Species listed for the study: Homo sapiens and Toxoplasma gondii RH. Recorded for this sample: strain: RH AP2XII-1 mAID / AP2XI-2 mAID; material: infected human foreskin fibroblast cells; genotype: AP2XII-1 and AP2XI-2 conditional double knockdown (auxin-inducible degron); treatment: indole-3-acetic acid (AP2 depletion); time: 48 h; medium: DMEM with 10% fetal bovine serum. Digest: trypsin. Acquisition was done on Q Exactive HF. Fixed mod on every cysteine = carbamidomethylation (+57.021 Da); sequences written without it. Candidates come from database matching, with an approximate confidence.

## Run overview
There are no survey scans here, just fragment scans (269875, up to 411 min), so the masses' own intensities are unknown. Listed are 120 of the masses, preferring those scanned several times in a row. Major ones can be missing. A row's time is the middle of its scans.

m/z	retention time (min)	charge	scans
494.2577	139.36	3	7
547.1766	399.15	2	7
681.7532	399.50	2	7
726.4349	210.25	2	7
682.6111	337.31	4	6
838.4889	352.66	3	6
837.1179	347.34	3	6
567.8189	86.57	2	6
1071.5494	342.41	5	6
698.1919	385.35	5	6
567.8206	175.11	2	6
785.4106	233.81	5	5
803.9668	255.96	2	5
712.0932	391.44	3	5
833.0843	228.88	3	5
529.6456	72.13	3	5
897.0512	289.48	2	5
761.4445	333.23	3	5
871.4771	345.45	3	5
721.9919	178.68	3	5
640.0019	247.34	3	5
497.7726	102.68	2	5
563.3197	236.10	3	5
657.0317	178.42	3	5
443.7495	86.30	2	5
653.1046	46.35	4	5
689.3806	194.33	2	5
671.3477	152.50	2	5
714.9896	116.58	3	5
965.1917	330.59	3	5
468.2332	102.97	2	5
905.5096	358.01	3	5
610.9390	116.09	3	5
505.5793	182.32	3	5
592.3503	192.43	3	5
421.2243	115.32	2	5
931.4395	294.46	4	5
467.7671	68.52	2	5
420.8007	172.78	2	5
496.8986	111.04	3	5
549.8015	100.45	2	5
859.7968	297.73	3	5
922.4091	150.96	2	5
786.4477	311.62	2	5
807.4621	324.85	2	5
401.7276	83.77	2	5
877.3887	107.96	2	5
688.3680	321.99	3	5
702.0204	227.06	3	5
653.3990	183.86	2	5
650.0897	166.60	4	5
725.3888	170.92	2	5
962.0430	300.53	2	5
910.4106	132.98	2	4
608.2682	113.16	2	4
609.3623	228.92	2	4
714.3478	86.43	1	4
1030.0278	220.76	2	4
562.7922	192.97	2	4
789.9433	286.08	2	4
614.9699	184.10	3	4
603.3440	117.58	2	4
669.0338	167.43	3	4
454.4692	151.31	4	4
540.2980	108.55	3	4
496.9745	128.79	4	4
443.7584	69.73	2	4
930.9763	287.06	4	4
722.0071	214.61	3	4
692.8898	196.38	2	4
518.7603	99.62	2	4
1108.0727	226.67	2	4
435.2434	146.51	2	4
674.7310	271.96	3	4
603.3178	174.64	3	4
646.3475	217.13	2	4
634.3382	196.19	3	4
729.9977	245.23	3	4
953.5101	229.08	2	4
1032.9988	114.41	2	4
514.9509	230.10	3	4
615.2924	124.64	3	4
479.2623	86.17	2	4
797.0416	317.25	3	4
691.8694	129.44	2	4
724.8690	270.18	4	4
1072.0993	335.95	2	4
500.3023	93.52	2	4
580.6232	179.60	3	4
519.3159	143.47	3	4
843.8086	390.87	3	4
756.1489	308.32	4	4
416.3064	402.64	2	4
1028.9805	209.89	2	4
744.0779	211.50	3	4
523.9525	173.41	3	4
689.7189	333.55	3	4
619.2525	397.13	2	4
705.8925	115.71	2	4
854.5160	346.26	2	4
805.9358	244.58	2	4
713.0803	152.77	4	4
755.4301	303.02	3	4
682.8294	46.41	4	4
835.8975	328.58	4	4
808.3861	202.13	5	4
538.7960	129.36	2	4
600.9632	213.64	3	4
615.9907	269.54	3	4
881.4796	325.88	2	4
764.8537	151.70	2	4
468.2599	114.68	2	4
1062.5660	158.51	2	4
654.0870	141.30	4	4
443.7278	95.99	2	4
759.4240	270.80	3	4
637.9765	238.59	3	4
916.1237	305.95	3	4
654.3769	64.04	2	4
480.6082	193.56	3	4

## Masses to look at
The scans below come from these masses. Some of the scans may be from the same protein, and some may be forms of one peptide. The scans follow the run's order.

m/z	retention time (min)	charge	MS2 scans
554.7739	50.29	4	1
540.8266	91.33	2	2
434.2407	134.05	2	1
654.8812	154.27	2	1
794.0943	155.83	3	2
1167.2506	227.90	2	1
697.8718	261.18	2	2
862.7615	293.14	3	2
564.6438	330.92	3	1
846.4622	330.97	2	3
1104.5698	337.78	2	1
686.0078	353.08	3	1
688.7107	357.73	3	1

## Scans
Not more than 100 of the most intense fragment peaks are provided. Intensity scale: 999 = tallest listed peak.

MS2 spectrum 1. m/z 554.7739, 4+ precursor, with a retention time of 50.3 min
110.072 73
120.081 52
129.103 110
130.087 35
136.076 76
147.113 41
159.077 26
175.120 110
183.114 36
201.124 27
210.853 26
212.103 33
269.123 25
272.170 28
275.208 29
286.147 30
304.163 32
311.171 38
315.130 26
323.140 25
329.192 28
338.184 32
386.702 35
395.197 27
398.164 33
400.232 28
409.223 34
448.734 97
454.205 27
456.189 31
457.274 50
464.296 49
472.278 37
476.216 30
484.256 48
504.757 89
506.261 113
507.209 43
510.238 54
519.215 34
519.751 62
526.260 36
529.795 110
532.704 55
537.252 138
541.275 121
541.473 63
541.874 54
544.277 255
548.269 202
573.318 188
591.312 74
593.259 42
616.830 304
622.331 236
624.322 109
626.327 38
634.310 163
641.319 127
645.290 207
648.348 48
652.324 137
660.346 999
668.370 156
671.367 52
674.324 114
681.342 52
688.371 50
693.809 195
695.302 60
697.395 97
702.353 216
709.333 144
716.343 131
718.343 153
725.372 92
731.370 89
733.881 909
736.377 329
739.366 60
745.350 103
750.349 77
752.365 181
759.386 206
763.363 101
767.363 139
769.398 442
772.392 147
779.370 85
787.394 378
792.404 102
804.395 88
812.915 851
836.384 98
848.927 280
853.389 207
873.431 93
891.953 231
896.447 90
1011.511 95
Proposed sequence: TSASSSASAFSSSPHRPPVAER [firm]
Fragment annotation: 175.120 y1, 304.163 y2, 668.370 y6, 529.795 y9^2+, 573.318 y10^2+, 616.830 y11^2+, 660.346 y12^2+, 733.881 y13^2+, 769.398 y14^2+, 812.915 y15^2+, 891.953 y17^2+, 725.372 y13-NH3^2+, 804.395 y15-NH3^2+, 739.366 parent^3+, 110.072 immonium H, 120.081 immonium F

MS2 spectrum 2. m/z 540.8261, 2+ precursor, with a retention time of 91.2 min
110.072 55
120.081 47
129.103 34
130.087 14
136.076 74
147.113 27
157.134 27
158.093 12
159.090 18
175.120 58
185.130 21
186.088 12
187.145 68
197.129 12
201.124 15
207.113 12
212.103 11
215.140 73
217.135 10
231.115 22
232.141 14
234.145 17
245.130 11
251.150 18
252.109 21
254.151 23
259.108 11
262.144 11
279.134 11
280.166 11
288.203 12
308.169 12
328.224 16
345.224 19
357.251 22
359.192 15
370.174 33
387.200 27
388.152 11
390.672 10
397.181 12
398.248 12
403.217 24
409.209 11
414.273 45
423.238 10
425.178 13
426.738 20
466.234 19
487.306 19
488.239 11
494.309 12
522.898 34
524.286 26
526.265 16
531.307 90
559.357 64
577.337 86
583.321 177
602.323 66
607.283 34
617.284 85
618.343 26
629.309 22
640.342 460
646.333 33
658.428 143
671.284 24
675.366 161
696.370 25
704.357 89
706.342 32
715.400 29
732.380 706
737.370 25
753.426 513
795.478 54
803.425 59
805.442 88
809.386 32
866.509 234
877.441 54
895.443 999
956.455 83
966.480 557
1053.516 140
Proposed sequence: TLIIGPVPDR [firm]
Fragment annotation: 175.120 y1, 387.200 y3, 583.321 y5, 640.342 y6, 753.426 y7, 866.509 y8, 215.140 b2, 328.224 b3, 158.093 y1-NH3, 370.174 y3-NH3, 197.129 b2-H2O, 187.145 a2, 254.151 int GPV, 409.209 int PVPD

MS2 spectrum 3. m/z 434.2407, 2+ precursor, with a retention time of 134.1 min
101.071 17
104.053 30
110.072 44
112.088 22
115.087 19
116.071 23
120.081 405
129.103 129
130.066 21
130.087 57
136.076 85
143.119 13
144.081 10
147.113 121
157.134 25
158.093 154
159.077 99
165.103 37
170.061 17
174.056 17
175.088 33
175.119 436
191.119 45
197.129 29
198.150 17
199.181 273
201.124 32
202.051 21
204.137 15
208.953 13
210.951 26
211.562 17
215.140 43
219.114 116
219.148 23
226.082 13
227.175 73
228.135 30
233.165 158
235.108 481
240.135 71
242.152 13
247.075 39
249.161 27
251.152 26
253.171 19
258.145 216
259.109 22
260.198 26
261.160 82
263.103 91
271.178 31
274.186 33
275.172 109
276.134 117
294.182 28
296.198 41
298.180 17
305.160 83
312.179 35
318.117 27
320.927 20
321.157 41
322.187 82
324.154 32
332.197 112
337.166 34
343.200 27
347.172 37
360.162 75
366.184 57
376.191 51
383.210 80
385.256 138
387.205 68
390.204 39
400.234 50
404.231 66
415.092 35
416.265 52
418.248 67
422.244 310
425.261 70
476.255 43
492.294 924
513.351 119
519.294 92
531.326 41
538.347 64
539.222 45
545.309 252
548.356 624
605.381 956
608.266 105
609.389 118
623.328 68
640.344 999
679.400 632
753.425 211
Proposed sequence: DFIAFVR [fair]
Fragment annotation: 175.119 y1, 274.186 y2, 492.294 y4, 605.381 y5, 263.103 b2, 376.191 b3, 158.093 y1-NH3, 404.231 y3-NH3, 235.108 a2, 332.197 int FIA, 112.088 immonium R-NH3, 120.081 immonium F

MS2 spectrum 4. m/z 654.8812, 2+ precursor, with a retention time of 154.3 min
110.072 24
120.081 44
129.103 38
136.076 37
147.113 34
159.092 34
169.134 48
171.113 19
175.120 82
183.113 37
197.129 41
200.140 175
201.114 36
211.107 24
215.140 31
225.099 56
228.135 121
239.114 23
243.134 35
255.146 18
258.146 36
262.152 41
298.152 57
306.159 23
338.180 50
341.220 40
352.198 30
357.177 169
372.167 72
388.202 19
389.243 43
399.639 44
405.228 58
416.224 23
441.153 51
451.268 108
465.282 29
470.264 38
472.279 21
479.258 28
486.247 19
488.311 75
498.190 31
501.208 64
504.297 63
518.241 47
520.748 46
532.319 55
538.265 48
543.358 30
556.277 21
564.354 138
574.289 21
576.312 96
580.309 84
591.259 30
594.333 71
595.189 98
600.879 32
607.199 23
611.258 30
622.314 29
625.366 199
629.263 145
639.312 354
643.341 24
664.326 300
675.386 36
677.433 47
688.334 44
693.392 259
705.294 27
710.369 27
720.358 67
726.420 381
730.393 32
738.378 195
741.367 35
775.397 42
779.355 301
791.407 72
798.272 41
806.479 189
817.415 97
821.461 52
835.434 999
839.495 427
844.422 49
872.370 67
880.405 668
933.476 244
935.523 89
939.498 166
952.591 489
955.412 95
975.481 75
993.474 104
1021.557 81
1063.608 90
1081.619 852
Proposed sequence: NLELITHVLEK [firm]
Fragment annotation: 147.113 y1, 389.243 y3, 488.311 y4, 625.366 y5, 726.420 y6, 839.495 y7, 952.591 y8, 1081.619 y9, 228.135 b2, 357.177 b3, 470.264 b4, 821.461 b7, 129.103 y1-H2O, 258.146 y2-H2O, 1063.608 y9-H2O, 532.319 y9-H2O^2+, 211.107 b2-NH3, 200.140 a2, 352.198 int ITH, 451.268 int ITHV, 465.282 int LITH, 110.072 immonium H

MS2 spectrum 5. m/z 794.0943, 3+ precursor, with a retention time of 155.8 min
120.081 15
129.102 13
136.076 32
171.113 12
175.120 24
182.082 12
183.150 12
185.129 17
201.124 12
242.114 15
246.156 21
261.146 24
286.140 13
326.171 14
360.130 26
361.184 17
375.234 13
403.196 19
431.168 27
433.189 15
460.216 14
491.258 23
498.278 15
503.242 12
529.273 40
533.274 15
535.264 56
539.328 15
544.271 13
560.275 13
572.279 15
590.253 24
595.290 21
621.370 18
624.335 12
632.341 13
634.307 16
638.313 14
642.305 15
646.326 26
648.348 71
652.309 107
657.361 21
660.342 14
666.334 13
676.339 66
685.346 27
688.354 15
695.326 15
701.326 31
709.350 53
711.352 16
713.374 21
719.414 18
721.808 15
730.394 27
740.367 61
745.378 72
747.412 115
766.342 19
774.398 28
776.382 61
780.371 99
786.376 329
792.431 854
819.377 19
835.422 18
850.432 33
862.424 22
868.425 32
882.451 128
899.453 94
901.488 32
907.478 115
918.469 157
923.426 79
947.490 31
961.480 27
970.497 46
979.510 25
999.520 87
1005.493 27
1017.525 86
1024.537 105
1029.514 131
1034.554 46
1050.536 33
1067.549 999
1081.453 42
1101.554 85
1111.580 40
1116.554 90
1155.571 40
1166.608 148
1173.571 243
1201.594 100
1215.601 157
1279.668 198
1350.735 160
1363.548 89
Proposed sequence: IAEGPVPASAHALVPALPVNDADR [firm]
Fragment annotation: 175.120 y1, 361.184 y3, 590.253 y5, 786.376 y7, 899.453 y8, 970.497 y9, 1067.549 y10, 1166.608 y11, 1350.735 y13, 907.478 y18^2+, 185.129 b2, 1101.554 b12, 657.361 b14^2+, 1050.536 y10-NH3, 850.432 y17-NH3^2+, 648.348 b14-H2O^2+, 535.264 int PASAHA
Likely also present: VADEGSFTCFVSIR, 2+, precursor 794.38. Ions: 171.113 b2, 286.140 b3, 375.234 y3, 621.370 y5, 882.451 y7, 1029.514 y8, 1116.554 y9, 1173.571 y10

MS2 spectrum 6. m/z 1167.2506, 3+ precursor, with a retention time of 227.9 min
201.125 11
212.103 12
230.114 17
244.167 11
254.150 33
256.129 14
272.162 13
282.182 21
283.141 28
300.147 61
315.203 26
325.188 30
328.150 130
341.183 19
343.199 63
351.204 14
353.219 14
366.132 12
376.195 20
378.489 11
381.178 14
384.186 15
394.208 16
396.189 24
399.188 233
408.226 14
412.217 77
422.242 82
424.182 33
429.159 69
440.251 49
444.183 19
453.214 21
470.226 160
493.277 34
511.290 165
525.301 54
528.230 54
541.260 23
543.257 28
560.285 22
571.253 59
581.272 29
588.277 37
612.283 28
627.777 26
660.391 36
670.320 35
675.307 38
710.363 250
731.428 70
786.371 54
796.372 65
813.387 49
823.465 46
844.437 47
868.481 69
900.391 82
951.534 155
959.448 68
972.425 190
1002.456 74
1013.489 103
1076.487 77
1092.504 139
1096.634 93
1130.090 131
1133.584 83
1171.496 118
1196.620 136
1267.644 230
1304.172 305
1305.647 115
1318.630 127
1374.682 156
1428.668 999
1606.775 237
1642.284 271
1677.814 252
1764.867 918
Proposed sequence: LSAALSVPSAANFGSVCTPEAEAAEQAHASLEAIK picked at isotope +2 [good]
Fragment annotation: 660.391 y6, 731.428 y7, 868.481 y8, 1196.620 y11, 1267.644 y12, 1764.867 y17, 1013.489 y19^2+, 1428.668 y28^2+, 201.125 b2, 272.162 b3, 343.199 b4, 254.150 b3-H2O, 325.188 b4-H2O, 525.301 b6-H2O, 244.167 a3, 315.203 a4, 212.103 int SAA-H2O, 230.114 int SAA, 256.129 int PSA, 328.150 int TPE, 399.188 int TPEA, 588.277 int PSAANF

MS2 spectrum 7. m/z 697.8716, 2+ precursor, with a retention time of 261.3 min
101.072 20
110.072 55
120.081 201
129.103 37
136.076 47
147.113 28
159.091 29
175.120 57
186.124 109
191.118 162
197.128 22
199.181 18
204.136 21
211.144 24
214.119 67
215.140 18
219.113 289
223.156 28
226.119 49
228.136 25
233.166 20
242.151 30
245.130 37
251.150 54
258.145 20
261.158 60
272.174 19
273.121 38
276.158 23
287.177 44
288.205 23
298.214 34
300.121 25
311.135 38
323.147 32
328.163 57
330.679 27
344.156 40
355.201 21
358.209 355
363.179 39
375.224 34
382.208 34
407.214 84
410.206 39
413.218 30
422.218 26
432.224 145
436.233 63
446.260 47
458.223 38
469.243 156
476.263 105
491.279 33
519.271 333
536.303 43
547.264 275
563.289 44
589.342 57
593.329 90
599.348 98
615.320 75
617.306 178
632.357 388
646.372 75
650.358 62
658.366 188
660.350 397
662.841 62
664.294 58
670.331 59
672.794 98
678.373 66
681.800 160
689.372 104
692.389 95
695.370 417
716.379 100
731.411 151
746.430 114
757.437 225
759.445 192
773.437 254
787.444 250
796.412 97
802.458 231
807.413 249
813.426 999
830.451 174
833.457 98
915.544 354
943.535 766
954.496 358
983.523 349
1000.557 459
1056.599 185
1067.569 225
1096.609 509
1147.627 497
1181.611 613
Proposed sequence: NVNLFDVFAVEK [firm]
Fragment annotation: 147.113 y1, 276.158 y2, 375.224 y3, 446.260 y4, 593.329 y5, 692.389 y6, 807.413 y7, 954.496 y8, 1067.569 y9, 1181.611 y10, 214.119 b2, 328.163 b3, 129.103 y1-H2O, 258.145 y2-H2O, 469.243 y8-NH3^2+, 311.135 b3-NH3, 186.124 a2, 120.081 immonium F

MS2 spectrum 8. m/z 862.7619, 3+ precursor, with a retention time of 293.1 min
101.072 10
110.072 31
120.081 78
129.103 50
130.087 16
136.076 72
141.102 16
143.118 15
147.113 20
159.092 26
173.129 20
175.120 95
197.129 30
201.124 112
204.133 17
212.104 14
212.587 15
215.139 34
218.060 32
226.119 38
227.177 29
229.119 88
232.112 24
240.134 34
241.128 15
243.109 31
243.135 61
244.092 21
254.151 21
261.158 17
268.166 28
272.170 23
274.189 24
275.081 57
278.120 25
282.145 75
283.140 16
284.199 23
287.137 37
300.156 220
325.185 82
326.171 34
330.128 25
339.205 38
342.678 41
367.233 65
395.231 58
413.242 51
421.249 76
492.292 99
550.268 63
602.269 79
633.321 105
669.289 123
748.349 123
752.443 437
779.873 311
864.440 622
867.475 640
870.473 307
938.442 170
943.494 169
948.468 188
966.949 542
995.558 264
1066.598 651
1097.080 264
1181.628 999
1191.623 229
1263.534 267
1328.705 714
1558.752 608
Proposed sequence: EVALLEGGCVDDFDAKDFIAFVR [firm]
Fragment annotation: 175.120 y1, 274.189 y2, 421.249 y3, 492.292 y4, 752.443 y6, 867.475 y7, 995.558 y8, 1066.598 y9, 1181.628 y10, 1328.705 y11, 1558.752 y13, 779.873 y13^2+, 229.119 b2, 300.156 b3, 413.242 b4, 282.145 b3-H2O, 395.231 b4-H2O, 201.124 a2, 215.139 int LE-CO, 218.060 int GC, 227.177 int LL, 243.135 int LE, 244.092 int EGG, 261.158 int FI, 275.081 int GGC, 284.199 int VAL, 330.128 int VDD, 120.081 immonium F

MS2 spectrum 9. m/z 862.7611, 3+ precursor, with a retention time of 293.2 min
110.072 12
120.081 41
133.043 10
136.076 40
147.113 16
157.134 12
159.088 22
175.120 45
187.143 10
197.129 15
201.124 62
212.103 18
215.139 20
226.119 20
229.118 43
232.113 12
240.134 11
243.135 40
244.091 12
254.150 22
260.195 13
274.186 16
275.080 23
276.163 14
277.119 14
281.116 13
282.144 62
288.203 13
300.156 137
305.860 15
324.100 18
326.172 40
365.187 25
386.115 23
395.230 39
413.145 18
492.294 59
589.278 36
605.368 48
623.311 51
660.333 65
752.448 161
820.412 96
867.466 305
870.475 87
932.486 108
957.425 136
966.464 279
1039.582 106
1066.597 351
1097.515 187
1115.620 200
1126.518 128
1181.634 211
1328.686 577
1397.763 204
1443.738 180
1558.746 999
Same precursor as scan 8 and at about the same time. Recurring here: scan 8's y2, y4, y6, y7, y9, y10, y11 and y13.
Proposed sequence: EVALLEGGCVDDFDAKDFIAFVR [firm]
Fragment annotation: 175.120 y1, 274.186 y2, 492.294 y4, 605.368 y5, 752.448 y6, 867.466 y7, 1066.597 y9, 1181.634 y10, 1328.686 y11, 1443.738 y12, 1558.746 y13, 966.464 y17^2+, 229.118 b2, 300.156 b3, 820.412 y14-H2O^2+, 282.144 b3-H2O, 395.230 b4-H2O, 201.124 a2, 215.139 int LE-CO, 243.135 int LE, 244.091 int EGG, 275.080 int GGC, 120.081 immonium F, 133.043 immonium C(cam)

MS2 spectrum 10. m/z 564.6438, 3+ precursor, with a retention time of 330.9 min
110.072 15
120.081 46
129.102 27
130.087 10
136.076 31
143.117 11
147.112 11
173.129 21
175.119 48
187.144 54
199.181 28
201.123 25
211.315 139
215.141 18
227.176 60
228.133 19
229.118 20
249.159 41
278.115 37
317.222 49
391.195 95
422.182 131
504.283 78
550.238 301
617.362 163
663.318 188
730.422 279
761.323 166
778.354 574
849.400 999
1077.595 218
Proposed sequence: ILLYNLLADLQSCR [firm]
Fragment annotation: 175.119 y1, 422.182 y3, 550.238 y4, 663.318 y5, 778.354 y6, 849.400 y7, 227.176 b2, 617.362 b5, 761.323 y6-NH3, 199.181 a2, 201.123 int DL-CO, 228.133 int NL, 229.118 int DL, 278.115 int YN, 391.195 int LYN, 504.283 int LLYN, 136.076 immonium Y

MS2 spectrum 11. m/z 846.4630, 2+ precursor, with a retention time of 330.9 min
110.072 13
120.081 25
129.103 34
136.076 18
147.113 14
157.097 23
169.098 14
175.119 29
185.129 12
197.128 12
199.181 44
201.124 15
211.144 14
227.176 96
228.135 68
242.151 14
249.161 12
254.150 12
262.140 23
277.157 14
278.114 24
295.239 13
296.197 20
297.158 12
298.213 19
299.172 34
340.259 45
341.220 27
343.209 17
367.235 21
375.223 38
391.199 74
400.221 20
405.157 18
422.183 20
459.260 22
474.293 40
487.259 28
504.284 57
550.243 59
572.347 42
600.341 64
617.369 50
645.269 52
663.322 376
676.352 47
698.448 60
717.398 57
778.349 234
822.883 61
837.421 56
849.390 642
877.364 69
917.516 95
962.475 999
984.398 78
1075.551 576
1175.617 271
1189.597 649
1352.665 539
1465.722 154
Same neutral mass as scan 10, in a different charge state and at about the same time. Recurring here: scan 10's b2, b5, y1, y3, y4, y5, y6 and y7.
Proposed sequence: ILLYNLLADLQSCR [firm]
Fragment annotation: 175.119 y1, 422.183 y3, 550.243 y4, 663.322 y5, 778.349 y6, 849.390 y7, 962.475 y8, 1075.551 y9, 1189.597 y10, 1352.665 y11, 227.176 b2, 340.259 b3, 617.369 b5, 405.157 y3-NH3, 600.341 b5-NH3, 199.181 a2, 185.129 int LA, 228.135 int NL, 242.151 int LQ, 249.161 int LY-CO, 277.157 int LY, 278.114 int YN, 298.213 int LLA, 341.220 int NLL, 391.199 int LYN, 504.284 int LLYN, 136.076 immonium Y

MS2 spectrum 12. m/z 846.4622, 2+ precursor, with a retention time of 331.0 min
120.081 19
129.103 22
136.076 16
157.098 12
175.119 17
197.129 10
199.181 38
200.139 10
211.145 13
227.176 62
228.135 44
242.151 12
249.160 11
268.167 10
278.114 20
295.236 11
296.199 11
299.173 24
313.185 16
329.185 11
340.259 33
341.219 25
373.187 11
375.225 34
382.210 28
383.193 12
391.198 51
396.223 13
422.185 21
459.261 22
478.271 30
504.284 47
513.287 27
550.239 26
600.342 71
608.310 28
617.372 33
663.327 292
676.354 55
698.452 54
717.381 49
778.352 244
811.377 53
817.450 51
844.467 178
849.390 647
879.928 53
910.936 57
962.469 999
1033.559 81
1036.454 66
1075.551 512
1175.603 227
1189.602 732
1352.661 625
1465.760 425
Same neutral mass as scan 10, at another charge and at about the same time. Recurring here: that scan's b2, b5, y1, y3, y4, y5, y6 and y7.
Proposed sequence: ILLYNLLADLQSCR [firm]
Fragment annotation: 175.119 y1, 422.185 y3, 550.239 y4, 663.327 y5, 778.352 y6, 849.390 y7, 962.469 y8, 1075.551 y9, 1189.602 y10, 1352.661 y11, 1465.760 y12, 227.176 b2, 340.259 b3, 617.372 b5, 600.342 b5-NH3, 199.181 a2, 200.139 int NL-CO, 228.135 int NL, 242.151 int LQ, 278.114 int YN, 329.185 int LQS, 341.219 int NLL, 391.198 int LYN, 504.284 int LLYN, 136.076 immonium Y

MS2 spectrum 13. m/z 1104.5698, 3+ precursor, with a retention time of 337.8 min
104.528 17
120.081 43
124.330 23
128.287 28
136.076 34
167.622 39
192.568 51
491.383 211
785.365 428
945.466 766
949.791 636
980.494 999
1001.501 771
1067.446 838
Proposed sequence: not identified

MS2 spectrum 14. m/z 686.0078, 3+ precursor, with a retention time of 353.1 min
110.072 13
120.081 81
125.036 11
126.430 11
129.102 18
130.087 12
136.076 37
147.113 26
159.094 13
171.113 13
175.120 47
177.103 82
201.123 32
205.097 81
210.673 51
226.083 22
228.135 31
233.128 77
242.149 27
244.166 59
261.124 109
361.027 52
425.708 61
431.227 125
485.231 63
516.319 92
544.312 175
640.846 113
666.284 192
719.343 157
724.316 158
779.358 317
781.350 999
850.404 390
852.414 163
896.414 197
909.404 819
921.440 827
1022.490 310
Proposed sequence: AADHEAAIAALLQGMMTWR [firm]
Fragment annotation: 175.120 y1, 724.316 y5, 781.350 y6, 909.404 y7, 1022.490 y8, 666.284 b7, 779.358 b8, 850.404 b9, 425.708 b9^2+, 921.440 b10, 242.149 int LQ, 110.072 immonium H, 159.094 immonium W

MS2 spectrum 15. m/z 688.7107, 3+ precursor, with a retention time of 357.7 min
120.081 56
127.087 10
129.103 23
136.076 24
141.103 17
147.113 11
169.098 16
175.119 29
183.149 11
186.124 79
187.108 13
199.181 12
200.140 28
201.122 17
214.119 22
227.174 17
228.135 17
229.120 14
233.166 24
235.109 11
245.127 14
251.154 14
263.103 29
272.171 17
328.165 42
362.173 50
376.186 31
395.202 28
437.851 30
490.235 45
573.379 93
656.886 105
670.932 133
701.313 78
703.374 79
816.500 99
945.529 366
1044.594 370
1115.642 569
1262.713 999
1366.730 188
Compared with scan 7, the neutral mass is about 669.38 Da heavier. Recurring here: that scan's b2 and b3. Moved by the same mass: scan 7's y1 to 816.500 (y7 here), y2 to 945.529 (y8 here), y3 to 1044.594 (y9 here), y4 to 1115.642 (y10 here), y5 to 1262.713 (y11 here).
Proposed sequence: NVNLFDVFAVEKDLLTAR [firm]
Fragment annotation: 175.119 y1, 573.379 y5, 816.500 y7, 945.529 y8, 1044.594 y9, 1115.642 y10, 1262.713 y11, 214.119 b2, 328.165 b3, 186.124 a2, 200.140 int NL-CO, 201.122 int VE-CO, 228.135 int NL, 229.120 int VE, 235.109 int FD-CO, 263.103 int FD, 362.173 int FDV, 376.186 int LFD, 490.235 int NLFD, 120.081 immonium F

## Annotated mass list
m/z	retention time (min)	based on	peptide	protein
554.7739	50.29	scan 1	TSASSSASAFSSSPHRPPVAER	Protein FAM98A (A0A125YK93)
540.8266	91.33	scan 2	TLIIGPVPDR	Protein FAM98A (A0A125YK93)
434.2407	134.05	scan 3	DFIAFVR (uncertain)	Protein FAM98A (A0A125YK93), if the peptide is right
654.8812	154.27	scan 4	NLELITHVLEK	Protein FAM98A (A0A125YK93)
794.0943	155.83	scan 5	IAEGPVPASAHALVPALPVNDADR	Protein FAM98A (A0A125YK93)
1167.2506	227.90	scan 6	LSAALSVPSAANFGSVCTPEAEAAEQAHASLEAIK picked at isotope +2	Protein FAM98A (A0A125YK93)
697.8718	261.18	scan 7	NVNLFDVFAVEK	Protein FAM98A (A0A125YK93)
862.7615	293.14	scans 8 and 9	EVALLEGGCVDDFDAKDFIAFVR	Protein FAM98A (A0A125YK93)
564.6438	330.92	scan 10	ILLYNLLADLQSCR	Protein FAM98A (A0A125YK93)
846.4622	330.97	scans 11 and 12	ILLYNLLADLQSCR	Protein FAM98A (A0A125YK93)
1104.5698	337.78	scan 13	unknown	-
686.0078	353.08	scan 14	AADHEAAIAALLQGMMTWR	Protein FAM98A (A0A125YK93)
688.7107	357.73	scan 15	NVNLFDVFAVEKDLLTAR	Protein FAM98A (A0A125YK93)

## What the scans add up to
- Scans 1, 2, 4, 5, 6, 7, 8, 9, 10, 11, 12, 14 and 15: 10 peptides of Protein FAM98A (BN1205_014670, A0A125YK93, Toxoplasma gondii). These scans cover residues 56-78, 101-114, 121-155, 186-209, 215-225, 251-269, 276-293, 312-321 and 388-409 of its 459 residues. Scan 3 may belong here too.